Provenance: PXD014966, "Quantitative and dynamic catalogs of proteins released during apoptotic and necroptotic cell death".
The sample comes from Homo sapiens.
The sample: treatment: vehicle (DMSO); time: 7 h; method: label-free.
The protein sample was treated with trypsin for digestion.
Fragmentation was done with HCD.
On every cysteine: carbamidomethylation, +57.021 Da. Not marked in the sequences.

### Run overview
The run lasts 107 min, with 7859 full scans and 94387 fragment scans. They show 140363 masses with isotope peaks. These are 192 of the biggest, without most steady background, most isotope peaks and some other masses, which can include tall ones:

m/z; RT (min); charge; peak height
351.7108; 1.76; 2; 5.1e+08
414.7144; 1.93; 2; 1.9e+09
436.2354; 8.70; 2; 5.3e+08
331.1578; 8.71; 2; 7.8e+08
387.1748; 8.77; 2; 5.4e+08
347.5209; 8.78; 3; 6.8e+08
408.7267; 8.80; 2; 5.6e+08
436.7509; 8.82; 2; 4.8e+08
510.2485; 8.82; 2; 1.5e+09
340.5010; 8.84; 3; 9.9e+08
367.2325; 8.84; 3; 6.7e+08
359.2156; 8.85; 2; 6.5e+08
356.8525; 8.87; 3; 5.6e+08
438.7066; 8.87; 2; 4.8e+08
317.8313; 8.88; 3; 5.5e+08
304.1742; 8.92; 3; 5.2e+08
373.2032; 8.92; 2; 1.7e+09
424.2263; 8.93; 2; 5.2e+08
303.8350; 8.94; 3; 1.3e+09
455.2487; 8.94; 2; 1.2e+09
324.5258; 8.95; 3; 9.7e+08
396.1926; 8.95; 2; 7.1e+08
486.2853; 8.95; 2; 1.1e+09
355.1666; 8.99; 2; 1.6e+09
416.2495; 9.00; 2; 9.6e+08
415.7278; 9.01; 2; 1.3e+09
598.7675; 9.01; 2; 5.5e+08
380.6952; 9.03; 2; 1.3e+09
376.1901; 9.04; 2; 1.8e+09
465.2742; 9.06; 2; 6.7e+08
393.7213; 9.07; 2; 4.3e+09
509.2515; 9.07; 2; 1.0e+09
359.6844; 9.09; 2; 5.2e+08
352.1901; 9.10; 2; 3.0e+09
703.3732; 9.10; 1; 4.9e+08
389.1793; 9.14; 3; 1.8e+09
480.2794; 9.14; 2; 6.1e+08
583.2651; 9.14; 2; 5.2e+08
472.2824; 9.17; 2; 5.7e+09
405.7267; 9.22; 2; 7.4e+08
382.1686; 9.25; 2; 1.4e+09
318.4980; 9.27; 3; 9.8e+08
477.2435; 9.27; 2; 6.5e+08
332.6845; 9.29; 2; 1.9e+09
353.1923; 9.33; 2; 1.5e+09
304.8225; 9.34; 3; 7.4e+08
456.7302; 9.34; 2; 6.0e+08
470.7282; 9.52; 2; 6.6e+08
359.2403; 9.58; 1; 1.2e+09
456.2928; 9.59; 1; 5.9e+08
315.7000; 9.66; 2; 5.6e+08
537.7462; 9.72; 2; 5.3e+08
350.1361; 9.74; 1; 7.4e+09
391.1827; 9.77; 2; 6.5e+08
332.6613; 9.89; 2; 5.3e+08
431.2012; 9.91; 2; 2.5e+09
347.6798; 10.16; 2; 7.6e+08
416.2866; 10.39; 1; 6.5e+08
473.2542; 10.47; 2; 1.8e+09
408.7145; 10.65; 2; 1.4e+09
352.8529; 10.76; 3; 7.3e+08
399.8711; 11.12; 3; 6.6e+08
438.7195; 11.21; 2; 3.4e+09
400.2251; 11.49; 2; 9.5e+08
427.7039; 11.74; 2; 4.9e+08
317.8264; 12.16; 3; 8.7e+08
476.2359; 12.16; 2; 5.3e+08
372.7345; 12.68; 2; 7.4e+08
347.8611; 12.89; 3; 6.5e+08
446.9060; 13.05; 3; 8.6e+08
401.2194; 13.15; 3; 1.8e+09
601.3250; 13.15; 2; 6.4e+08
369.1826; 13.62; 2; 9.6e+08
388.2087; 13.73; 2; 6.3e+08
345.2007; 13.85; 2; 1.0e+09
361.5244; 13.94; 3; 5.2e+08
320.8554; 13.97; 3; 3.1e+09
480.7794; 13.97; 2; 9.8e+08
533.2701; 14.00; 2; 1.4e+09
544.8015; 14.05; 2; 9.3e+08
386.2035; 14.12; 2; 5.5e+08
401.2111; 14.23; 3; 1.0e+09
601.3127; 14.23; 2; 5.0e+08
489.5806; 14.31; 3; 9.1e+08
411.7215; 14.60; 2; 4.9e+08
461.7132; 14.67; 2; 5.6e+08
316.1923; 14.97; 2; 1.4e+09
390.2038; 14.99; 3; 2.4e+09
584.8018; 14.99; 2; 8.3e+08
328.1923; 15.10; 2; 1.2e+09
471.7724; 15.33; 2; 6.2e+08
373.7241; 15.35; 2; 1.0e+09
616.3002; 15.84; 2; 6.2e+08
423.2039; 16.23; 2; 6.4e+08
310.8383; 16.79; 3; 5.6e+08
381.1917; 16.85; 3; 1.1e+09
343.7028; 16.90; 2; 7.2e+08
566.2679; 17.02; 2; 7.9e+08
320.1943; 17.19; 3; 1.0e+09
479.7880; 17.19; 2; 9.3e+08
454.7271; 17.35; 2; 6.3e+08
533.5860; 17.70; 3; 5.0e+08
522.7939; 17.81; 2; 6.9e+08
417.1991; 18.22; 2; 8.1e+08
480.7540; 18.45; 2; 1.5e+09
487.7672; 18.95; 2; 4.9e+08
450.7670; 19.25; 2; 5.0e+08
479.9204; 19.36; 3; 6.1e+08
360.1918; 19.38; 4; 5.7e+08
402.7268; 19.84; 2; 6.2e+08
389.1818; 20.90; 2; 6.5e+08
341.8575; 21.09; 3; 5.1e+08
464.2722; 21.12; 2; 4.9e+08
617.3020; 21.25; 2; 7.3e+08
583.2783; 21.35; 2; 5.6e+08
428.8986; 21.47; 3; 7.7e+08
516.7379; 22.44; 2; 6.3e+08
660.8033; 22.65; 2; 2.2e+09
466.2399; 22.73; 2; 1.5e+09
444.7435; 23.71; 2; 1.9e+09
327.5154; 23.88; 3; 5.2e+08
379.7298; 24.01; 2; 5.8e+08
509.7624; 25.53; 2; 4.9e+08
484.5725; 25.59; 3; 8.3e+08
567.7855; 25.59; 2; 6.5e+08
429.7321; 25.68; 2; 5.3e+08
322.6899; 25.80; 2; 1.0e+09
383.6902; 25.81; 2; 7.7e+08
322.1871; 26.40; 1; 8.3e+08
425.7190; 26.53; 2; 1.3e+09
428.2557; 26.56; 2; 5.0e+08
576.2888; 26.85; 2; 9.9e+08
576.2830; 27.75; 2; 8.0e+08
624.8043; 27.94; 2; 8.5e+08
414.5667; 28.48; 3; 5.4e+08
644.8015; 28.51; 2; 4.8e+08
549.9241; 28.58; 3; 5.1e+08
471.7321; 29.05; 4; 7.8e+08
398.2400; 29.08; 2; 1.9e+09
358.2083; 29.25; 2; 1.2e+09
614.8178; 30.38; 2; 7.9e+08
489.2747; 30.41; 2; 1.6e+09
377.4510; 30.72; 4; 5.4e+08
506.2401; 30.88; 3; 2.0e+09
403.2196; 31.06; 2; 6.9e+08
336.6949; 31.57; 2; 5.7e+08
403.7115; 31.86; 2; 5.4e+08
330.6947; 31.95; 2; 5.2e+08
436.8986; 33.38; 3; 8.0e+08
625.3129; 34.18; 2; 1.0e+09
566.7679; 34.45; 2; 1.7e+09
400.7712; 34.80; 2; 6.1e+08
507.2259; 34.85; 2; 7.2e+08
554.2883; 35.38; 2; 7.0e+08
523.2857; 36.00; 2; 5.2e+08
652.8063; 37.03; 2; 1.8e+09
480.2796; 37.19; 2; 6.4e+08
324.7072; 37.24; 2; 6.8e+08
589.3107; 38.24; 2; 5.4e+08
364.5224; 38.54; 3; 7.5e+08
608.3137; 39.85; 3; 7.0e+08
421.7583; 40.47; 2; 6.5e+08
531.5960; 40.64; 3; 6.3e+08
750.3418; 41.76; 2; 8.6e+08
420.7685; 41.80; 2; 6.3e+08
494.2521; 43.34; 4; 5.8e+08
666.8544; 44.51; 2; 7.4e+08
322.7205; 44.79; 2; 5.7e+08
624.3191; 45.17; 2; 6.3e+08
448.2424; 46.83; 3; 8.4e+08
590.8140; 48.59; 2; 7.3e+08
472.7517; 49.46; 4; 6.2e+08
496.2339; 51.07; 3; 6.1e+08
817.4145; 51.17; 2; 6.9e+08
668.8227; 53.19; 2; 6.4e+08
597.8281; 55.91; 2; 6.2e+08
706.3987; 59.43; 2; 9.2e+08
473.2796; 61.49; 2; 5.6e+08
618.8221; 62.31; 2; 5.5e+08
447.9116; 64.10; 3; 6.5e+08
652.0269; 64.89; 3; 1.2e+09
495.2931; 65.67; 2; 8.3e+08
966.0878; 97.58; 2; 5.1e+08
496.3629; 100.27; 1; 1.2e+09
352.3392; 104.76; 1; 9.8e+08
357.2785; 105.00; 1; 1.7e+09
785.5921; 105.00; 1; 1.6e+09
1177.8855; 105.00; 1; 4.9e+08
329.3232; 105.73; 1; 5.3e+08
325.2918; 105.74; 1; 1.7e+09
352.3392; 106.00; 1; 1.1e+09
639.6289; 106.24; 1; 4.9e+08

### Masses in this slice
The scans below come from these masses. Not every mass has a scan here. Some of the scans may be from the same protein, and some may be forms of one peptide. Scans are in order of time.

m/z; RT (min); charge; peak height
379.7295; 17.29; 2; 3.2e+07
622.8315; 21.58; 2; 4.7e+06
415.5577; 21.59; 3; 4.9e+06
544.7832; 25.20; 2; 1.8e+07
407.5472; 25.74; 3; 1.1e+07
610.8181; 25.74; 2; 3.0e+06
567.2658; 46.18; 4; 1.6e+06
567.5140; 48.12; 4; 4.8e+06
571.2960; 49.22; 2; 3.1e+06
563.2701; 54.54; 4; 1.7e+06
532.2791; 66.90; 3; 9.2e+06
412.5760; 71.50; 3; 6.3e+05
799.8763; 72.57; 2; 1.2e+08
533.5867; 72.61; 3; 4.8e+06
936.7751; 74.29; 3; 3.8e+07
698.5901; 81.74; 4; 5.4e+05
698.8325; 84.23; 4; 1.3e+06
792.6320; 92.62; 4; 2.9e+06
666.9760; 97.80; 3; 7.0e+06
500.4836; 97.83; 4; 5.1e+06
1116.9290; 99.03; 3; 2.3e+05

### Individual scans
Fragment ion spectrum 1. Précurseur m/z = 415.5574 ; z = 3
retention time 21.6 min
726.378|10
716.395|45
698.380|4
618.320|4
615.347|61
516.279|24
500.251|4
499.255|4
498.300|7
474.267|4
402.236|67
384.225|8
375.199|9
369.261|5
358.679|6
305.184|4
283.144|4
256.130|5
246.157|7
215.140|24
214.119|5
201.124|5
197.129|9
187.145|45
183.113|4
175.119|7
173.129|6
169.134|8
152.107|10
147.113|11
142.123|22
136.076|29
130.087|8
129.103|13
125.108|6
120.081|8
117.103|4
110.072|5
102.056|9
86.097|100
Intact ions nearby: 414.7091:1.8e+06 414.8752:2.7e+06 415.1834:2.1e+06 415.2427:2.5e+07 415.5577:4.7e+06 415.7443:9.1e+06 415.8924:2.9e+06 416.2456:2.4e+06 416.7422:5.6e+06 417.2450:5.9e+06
Best candidate: RVLEEGSVEAR 99%
From: Coiled-coil domain-containing protein 124 (CCDC124, Q96CT7)
Explained peaks: 86.097 immonium L/I | 102.056 immonium E | 175.119 y1 | 246.157 y2 | 369.261 b3 | 375.199 y3 | 474.267 y4 | 498.300 b4 | 618.320 y6
Looks chimeric with: LTVNPGTK, 2+, precursor 415.24. Ions: 147.113 y1 | 215.140 b2 | 305.184 y3 | 402.236 y4 | 516.279 y5 | 615.347 y6 | 716.395 y7

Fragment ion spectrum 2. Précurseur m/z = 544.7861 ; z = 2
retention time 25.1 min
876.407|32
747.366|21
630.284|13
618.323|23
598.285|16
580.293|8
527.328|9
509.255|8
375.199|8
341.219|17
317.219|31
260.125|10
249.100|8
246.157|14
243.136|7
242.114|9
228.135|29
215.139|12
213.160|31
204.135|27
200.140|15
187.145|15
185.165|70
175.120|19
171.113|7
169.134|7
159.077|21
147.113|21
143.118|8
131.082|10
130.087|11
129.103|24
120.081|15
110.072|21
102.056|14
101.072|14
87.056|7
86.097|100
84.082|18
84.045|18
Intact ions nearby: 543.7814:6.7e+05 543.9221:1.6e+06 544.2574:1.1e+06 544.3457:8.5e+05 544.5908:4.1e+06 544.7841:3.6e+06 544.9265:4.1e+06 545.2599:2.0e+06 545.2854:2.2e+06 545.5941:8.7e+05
Against scan 1, the neutral mass is about 156.09 Da lighter. Shared peaks include that scan's y1, y2, y3 and y6.
Best candidate: VLEEGSVEAR 90%
From: Coiled-coil domain-containing protein 124 (CCDC124, Q96CT7)
Explained peaks: 84.045 immonium E-H2O | 86.097 immonium L/I | 102.056 immonium E | 175.120 y1 | 185.165 a2 | 213.160 b2 | 215.139 internal LE-CO | 243.136 internal LE | 246.157 y2 | 375.199 y3 | 618.323 y6 | 747.366 y7 | 876.407 y8

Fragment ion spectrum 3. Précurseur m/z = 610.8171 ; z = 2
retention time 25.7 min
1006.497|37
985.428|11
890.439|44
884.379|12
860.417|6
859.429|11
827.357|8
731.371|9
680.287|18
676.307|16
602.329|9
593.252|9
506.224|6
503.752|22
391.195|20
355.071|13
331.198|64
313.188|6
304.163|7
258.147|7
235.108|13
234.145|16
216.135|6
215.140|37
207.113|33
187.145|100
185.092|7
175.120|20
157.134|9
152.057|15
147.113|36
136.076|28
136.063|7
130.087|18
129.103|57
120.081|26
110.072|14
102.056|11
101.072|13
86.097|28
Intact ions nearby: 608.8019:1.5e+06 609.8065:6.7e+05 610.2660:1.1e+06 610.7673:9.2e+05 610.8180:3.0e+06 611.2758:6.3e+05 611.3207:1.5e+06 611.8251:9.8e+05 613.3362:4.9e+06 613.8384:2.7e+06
Best candidate: TIFQERDPSK 99%
From: Glyceraldehyde-3-phosphate dehydrogenase (GAPDH, P04406)
Explained peaks: 86.097 immonium L/I | 101.072 immonium Q | 102.056 immonium E | 120.081 immonium F | 129.103 y1-H2O | 130.087 y1-NH3 | 147.113 y1 | 185.092 internal PS | 187.145 a2 | 215.140 b2 | 216.135 y2-H2O | 234.145 y2 | 313.188 y3-H2O | 331.198 y3 | 503.752 y8++ | 602.329 y5 | 731.371 y6 | 859.429 y7 | 890.439 b7 | 1006.497 y8

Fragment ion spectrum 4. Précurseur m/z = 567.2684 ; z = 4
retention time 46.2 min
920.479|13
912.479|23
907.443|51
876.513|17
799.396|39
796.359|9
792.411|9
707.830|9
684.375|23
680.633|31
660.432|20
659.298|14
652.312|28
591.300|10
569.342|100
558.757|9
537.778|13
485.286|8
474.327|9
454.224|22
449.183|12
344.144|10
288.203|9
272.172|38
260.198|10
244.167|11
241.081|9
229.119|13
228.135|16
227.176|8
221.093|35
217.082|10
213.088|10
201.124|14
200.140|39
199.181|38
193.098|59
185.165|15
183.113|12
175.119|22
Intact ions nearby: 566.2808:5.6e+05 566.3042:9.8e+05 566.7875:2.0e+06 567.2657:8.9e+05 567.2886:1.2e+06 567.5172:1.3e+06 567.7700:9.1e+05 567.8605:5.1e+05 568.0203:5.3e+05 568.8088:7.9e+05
Best candidate: IIPGFM(+15.99)CQGGDFTRHNGTGGK 60%
From: Peptidyl-prolyl cis-trans isomerase A (PPIA, P62937), if the peptide is right
Explained peaks: 199.181 a2 | 227.176 b2 | 537.778 y10++ | 652.312 y13++ | 680.633 y19+++ | 707.830 y14-NH3++ | 796.359 y15++

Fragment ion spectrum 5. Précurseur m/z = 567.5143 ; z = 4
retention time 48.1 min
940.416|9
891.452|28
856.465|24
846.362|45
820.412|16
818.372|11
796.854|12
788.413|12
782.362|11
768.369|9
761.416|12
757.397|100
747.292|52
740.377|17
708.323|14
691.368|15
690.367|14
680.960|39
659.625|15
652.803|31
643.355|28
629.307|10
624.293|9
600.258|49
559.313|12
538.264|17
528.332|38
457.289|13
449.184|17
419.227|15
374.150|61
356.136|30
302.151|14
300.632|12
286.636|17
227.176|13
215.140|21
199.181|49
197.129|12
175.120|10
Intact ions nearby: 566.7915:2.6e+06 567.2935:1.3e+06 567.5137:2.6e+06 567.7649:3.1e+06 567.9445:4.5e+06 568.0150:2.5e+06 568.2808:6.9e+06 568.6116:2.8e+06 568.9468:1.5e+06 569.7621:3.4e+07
Best candidate: IIPGFM(+15.99)CQGGDFTRHN(+0.98)GTGGK 80%
From: Peptidyl-prolyl cis-trans isomerase A (PPIA, P62937), if the peptide is right
Explained peaks: 199.181 a2 | 227.176 b2 | 302.151 internal PGF | 419.227 y5 | 449.184 internal PGFM(+15.99) | 538.264 y10++ | 624.293 y12++ | 652.803 y13++ | 680.960 y19+++ | 708.323 y14-NH3++ | 796.854 y15++

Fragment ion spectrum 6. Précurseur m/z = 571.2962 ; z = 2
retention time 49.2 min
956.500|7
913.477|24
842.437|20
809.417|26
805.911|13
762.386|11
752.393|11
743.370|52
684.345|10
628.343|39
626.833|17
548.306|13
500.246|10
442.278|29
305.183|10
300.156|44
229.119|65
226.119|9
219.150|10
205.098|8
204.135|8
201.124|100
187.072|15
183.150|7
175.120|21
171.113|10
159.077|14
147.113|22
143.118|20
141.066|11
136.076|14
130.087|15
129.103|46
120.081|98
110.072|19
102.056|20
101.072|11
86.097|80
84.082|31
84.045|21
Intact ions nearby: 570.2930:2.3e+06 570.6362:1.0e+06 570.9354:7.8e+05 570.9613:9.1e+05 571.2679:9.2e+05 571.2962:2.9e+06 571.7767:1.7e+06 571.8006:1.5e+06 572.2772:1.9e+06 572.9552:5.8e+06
Best candidate: DIAVDGEPLGR 99%
From: Peptidyl-prolyl cis-trans isomerase A (PPIA, P62937)
Explained peaks: 84.045 immonium E-H2O | 86.097 immonium L/I | 102.056 immonium E | 143.118 internal AV-CO | 159.077 internal GE-CO | 171.113 internal AV | 175.120 y1 | 187.072 internal GE | 201.124 a2 | 229.119 b2 | 300.156 b3 | 442.278 y4 | 628.343 y6 | 743.370 y7 | 842.437 y8 | 913.477 y9

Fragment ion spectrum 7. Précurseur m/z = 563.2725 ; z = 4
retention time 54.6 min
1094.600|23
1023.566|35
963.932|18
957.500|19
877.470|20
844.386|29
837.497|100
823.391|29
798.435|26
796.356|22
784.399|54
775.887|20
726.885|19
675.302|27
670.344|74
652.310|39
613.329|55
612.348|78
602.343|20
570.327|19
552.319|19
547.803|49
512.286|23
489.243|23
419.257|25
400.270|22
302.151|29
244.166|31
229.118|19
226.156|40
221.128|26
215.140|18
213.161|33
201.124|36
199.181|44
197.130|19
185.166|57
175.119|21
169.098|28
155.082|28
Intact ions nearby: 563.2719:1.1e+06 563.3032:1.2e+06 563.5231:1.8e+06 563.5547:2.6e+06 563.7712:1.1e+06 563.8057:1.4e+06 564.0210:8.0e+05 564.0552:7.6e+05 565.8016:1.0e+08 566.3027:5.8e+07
Best candidate: IIPGFMCQGGDFTRHNGTGGK 60%
From: Peptidyl-prolyl cis-trans isomerase A (PPIA, P62937), if the peptide is right
Explained peaks: 199.181 a2 | 652.310 y13++ | 675.302 y19+++ | 796.356 y15++ | 963.932 y18++
Looks chimeric with: VLAGQTLDINMAGEPKPDRPK, 4+, precursor 563.30. Ions: 213.161 b2 | 244.166 y2 | 570.327 b6 | 612.348 y5 | 798.435 b8 | 837.497 y7 | 1094.600 y10

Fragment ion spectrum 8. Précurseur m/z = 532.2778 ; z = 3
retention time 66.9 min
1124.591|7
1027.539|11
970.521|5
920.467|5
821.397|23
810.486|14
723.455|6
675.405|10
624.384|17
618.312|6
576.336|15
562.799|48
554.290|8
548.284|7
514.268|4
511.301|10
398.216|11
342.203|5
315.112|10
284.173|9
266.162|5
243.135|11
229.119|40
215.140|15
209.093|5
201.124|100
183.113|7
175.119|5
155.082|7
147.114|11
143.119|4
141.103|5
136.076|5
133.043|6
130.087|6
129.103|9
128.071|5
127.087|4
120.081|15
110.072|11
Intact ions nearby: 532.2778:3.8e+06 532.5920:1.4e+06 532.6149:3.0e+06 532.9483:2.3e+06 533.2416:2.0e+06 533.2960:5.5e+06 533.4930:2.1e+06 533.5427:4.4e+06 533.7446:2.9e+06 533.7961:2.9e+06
Best candidate: DLLEPGCSVLLNHK 99%
From: 26S proteasome regulatory subunit 4 (PSMC1, P62191)
Explained peaks: 110.072 immonium H | 127.087 internal PG-CO | 129.103 y1-H2O | 130.087 y1-NH3 | 133.043 immonium C(cam) | 147.114 y1 | 155.082 internal PG | 201.124 a2 | 215.140 internal LE-CO | 229.119 b2 | 243.135 internal LE | 266.162 y2-H2O | 284.173 y2 | 315.112 internal PGC | 342.203 b3 | 398.216 y3 | 511.301 y4 | 514.268 y9++ | 554.290 y10-NH3++ | 562.799 y10++ | 618.312 y11-H2O++ | 624.384 y5 | 723.455 y6 | 810.486 y7 | 970.521 y8 | 1027.539 y9 | 1124.591 y10

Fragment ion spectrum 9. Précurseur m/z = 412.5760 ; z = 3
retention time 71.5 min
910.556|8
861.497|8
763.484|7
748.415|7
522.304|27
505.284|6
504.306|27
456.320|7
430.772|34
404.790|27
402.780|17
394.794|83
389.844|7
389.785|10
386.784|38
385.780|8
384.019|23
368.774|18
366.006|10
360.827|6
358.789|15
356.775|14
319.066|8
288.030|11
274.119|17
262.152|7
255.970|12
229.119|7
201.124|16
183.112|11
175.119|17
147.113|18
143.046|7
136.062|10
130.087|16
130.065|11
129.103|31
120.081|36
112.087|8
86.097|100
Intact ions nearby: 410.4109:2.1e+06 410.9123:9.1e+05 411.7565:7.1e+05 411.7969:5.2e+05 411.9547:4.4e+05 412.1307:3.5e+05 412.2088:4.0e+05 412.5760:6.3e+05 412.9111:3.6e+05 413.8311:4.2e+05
Best candidate: IDPFVRTFLK 90%
From: Dolichyl-diphosphooligosaccharide--protein glycosyltransferase 48 kDa subunit (DDOST, P39656)
Explained peaks: 86.097 immonium L/I | 112.087 immonium R-NH3 | 120.081 immonium F | 129.103 y1-H2O | 130.087 y1-NH3 | 147.113 y1 | 201.124 a2 | 229.119 b2 | 504.306 y8++ | 748.415 internal PFVRTF | 763.484 y6 | 910.556 y7

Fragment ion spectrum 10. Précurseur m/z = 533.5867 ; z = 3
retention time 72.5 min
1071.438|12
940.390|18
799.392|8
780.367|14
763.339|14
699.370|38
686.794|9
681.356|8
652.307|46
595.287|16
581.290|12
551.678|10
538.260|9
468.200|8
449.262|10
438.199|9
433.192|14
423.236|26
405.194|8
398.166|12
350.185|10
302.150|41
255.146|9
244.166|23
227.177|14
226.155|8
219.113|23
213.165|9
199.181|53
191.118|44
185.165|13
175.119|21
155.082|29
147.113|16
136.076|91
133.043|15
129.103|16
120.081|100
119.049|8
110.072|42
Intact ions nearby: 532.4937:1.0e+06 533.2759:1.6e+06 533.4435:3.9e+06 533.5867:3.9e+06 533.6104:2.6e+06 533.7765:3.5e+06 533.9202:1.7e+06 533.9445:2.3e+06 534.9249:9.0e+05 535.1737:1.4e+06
Best candidate: IIPGFMCQGGDFTR 99%
From: Peptidyl-prolyl cis-trans isomerase A (PPIA, P62937) (or a close relative)
Explained peaks: 120.081 immonium F | 133.043 immonium C(cam) | 175.119 y1 | 199.181 a2 | 227.177 b2 | 302.150 internal PGF | 423.236 y3 | 433.192 internal PGFM | 538.260 y4 | 595.287 y5 | 652.307 y6 | 686.794 y12++ | 763.339 y7-NH3 | 780.367 y7 | 940.390 y8 | 1071.438 y9

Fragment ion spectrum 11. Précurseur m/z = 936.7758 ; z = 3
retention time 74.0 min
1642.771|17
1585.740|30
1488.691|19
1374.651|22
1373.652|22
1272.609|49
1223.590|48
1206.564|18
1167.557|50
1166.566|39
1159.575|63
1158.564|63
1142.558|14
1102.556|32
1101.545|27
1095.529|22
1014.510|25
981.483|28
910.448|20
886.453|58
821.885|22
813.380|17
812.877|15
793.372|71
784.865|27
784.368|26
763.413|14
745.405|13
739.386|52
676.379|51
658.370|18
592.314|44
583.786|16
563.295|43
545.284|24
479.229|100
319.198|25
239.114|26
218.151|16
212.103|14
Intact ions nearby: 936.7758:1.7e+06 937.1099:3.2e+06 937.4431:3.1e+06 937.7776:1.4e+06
Best candidate: HTGPGILSM(+15.99)ANAGPN(+0.98)TNGSQFFICTAK 85%; or HTGPGILSM(+15.99)ANAGPNTN(+0.98)GSQFFICTAK 10%
From: Peptidyl-prolyl cis-trans isomerase A (PPIA, P62937)
Explained peaks for the leading candidate: 212.103 internal GPG | 218.151 y2 | 239.114 b2 | 319.198 y3 | 479.229 y4 | 545.284 b6-H2O | 563.295 b6 | 583.786 b12++ | 592.314 y5 | 658.370 b7-H2O | 676.379 b7 | 739.386 y6 | 745.405 b8-H2O | 763.413 b8 | 784.368 y14-H2O++ | 784.865 y14-NH3++ | 793.372 y14++ | 812.877 y15-H2O++ | 813.380 y15-H2O++ 13C | 821.885 y15++ | 886.453 y7 | 910.448 b9 | 981.483 b10 | 1014.510 y8 | 1095.529 b11 | 1101.545 y9 | 1102.556 y9 13C | 1158.564 y10 | 1159.575 y10 13C | 1166.566 b12 | 1206.564 b13-NH3 | 1223.590 b13 | 1272.609 y11 | 1373.652 y12 | 1374.651 y12 13C | 1488.691 y13 | 1585.740 y14 | 1642.771 y15

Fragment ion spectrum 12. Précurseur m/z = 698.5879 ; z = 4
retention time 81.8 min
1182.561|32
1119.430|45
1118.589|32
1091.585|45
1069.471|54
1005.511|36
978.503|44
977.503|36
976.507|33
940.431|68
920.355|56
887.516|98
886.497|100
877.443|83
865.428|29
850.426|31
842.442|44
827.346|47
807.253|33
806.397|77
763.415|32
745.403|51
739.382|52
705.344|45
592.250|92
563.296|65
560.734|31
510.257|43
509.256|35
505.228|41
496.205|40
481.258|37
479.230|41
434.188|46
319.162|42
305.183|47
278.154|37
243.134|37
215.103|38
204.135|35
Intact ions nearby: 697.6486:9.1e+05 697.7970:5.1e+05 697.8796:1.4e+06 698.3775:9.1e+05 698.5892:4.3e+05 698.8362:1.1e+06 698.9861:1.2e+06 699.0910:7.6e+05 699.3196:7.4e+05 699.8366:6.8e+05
Relative to scan 11, this peptide measures about 16.98 Da lighter. Recurring here: that scan's b6, b8, y4 and y6.
Best candidate: HTGPGILSMANAGPNTNGSQFFICTAK 60%
From: Peptidyl-prolyl cis-trans isomerase A (PPIA, P62937), if the peptide is right
Explained peaks: 479.230 y4 | 563.296 b6 | 739.382 y6 | 745.403 b8-H2O | 763.415 b8 | 940.431 y18-H2O++

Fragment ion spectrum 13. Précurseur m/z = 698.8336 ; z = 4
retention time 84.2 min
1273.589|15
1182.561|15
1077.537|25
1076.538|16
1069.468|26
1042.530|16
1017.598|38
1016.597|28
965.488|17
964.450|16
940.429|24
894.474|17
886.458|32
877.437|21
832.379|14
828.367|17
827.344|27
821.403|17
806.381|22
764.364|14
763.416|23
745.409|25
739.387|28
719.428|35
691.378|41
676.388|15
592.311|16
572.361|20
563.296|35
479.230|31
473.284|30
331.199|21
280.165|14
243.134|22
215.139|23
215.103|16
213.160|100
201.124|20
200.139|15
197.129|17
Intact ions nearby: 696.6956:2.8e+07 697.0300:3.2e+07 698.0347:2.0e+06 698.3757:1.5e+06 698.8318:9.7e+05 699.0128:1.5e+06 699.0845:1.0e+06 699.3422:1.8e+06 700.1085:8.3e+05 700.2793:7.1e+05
Compared with scan 11, the neutral mass is about 16.00 Da lighter. Shared peaks include scan 11's b6, b7, b8, y4, y5, y6 and y7. Shifted by that mass: that scan's b10 to 965.488.
Best candidate: HTGPGILSMANAGPNTN(+0.98)GSQFFICTAK 75%
From: Peptidyl-prolyl cis-trans isomerase A (PPIA, P62937), if the peptide is right
Explained peaks: 200.139 y2-H2O | 201.124 y2-NH3 | 479.230 y4 | 563.296 b6 | 592.311 y5 | 676.388 b7 | 739.387 y6 | 745.409 b8-H2O | 763.416 b8 | 886.458 y7 | 965.488 b10 | 1273.589 y11

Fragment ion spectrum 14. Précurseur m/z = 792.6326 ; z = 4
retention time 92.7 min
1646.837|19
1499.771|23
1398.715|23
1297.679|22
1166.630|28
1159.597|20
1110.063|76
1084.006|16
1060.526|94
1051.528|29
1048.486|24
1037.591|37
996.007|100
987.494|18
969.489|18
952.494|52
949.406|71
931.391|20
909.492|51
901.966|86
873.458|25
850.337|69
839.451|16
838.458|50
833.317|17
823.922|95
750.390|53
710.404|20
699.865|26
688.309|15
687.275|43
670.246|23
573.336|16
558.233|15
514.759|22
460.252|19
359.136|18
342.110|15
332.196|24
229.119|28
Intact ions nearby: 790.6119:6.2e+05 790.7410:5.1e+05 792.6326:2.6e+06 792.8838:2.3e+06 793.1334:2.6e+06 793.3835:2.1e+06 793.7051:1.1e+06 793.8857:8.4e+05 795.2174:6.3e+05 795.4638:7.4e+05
Best candidate: WGDAGAEYVVESTGVFTTMEKAGAHLQGGAK 99%
From: Glyceraldehyde-3-phosphate dehydrogenase (GAPDH, P04406)
Explained peaks: 229.119 internal VE | 332.196 y4 | 359.136 b3 | 460.252 y5 | 558.233 b6 | 573.336 y6 | 687.275 b7 | 699.865 y14++ | 710.404 y7 | 750.390 y15++ | 823.922 y16++ | 838.458 y9 | 850.337 b8 | 873.458 y17++ | 901.966 y18++ | 909.492 y10 | 931.391 b9-H2O | 949.406 b9 | 952.494 y19++ | 987.494 y20-NH3++ | 996.007 y20++ | 1037.591 y11 | 1048.486 b10 | 1051.528 y21-H2O++ | 1060.526 y21++ | 1110.063 y22++ | 1159.597 y23++ | 1166.630 y12 | 1297.679 y13 | 1398.715 y14 | 1499.771 y15 | 1646.837 y16

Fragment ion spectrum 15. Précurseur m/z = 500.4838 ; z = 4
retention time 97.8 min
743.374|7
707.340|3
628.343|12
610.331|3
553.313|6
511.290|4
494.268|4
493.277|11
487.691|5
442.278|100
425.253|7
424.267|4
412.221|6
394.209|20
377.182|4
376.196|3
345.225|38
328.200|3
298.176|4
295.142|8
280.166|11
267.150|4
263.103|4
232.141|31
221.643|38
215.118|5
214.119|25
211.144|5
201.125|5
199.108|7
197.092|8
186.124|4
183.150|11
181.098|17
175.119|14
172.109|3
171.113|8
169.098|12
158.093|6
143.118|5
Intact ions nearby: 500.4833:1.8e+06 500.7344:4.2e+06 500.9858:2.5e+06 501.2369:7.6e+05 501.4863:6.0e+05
Compared with scan 6, this peptide measures about 857.33 Da heavier. Shared peaks include scan 6's y1, y4, y6 and y7.
Best candidate: VNPTVFFDIAVDGEPLGR + an iron(III) ion in place of three protons (+52.911 Da) (site open) 90%
From: Peptidyl-prolyl cis-trans isomerase A (PPIA, P62937)
Explained peaks: 143.118 internal AV-CO | 158.093 y1-NH3 | 171.113 internal AV | 175.119 y1 | 181.098 internal PT-H2O | 183.150 internal PL-CO | 186.124 a2 | 197.092 b2-NH3 | 199.108 internal PT | 201.125 internal TV | 211.144 internal PL | 214.119 b2 | 221.643 y4++ | 232.141 y2 | 267.150 internal FF-CO | 280.166 internal PTV-H2O | 295.142 internal FF | 298.176 internal PTV | 328.200 y3-NH3 | 345.225 y3 | 394.209 b4-H2O | 412.221 b4 | 424.267 y4-H2O | 425.253 y4-NH3 | 442.278 y4 | 493.277 b5-H2O | 494.268 b5-NH3 | 511.290 b5 | 553.313 y5-H2O | 610.331 y6-H2O | 628.343 y6 | 743.374 y7

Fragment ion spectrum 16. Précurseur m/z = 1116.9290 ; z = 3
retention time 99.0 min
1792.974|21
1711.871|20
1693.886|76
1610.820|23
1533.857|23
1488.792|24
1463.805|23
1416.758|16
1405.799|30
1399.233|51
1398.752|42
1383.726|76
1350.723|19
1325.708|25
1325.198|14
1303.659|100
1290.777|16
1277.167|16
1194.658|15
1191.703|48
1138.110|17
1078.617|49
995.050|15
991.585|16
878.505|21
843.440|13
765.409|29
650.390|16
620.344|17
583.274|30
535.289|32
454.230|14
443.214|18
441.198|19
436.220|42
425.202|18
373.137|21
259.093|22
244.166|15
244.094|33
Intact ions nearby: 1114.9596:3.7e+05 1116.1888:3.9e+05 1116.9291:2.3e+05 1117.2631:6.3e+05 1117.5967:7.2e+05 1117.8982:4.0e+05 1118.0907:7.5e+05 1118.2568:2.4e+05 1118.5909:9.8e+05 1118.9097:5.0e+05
Best candidate: (+42.01)-VNPTVFFDIAVDGEPLGRVSFELFADKVPK 60%
From: Peptidyl-prolyl cis-trans isomerase A (PPIA, P62937), if the peptide is right
Explained peaks: 244.166 y2 | 436.220 b4-H2O | 454.230 b4 | 535.289 b5-H2O | 995.050 y18++ | 1325.198 y24++ | 1325.708 y24++ 13C | 1398.752 y25++

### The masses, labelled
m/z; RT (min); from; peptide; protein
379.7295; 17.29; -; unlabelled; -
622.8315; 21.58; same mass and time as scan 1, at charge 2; RVLEEGSVEAR; CCDC124
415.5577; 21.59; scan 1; RVLEEGSVEAR; CCDC124
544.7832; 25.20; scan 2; VLEEGSVEAR; CCDC124
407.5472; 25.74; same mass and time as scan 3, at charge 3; TIFQERDPSK; GAPDH
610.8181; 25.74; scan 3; TIFQERDPSK; GAPDH
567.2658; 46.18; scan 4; IIPGFM(+15.99)CQGGDFTRHNGTGGK (uncertain); PPIA, if the peptide is right
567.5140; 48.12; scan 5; IIPGFM(+15.99)CQGGDFTRHN(+0.98)GTGGK (uncertain); PPIA, if the peptide is right
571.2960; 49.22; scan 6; DIAVDGEPLGR; PPIA
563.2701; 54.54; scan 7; IIPGFMCQGGDFTRHNGTGGK (uncertain); PPIA, if the peptide is right
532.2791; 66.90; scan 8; DLLEPGCSVLLNHK; PSMC1
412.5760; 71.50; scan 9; IDPFVRTFLK; DDOST
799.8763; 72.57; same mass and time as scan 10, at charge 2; IIPGFMCQGGDFTR; PPIA (or a close relative)
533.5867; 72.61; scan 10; IIPGFMCQGGDFTR; PPIA (or a close relative)
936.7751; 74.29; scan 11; HTGPGILSM(+15.99)ANAGPN(+0.98)TNGSQFFICTAK (site uncertain); PPIA
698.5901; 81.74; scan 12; HTGPGILSMANAGPNTNGSQFFICTAK (uncertain); PPIA, if the peptide is right
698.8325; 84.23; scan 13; HTGPGILSMANAGPNTN(+0.98)GSQFFICTAK (uncertain); PPIA, if the peptide is right
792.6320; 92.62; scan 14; WGDAGAEYVVESTGVFTTMEKAGAHLQGGAK; GAPDH
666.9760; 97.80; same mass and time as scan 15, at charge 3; VNPTVFFDIAVDGEPLGR with an iron(III) ion in place of three protons (+52.911 Da) (unlocalised); PPIA
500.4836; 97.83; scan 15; VNPTVFFDIAVDGEPLGR, carrying an iron(III) ion in place of three protons (+52.911 Da) at an undetermined site; PPIA
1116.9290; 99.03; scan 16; (+42.01)-VNPTVFFDIAVDGEPLGRVSFELFADKVPK (uncertain); PPIA, if the peptide is right

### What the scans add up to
- Scans 1 and 2: 2 peptides of Coiled-coil domain-containing protein 124 (CCDC124, Q96CT7). These scans cover residues 135-145 of its 223 residues.
- Scans 3 and 14: 2 peptides of Glyceraldehyde-3-phosphate dehydrogenase (GAPDH, P04406). These scans cover residues 75-84 and 87-117 of its 335 residues.
- Scans 6, 10, 11 and 15: 4 peptides of Peptidyl-prolyl cis-trans isomerase A (PPIA, P62937). These scans cover residues 2-19, 56-69 and 92-118 of its 165 residues. 1 of the peptides could also come from a close relative. Scans 4, 5, 7, 12, 13 and 16 may belong here too.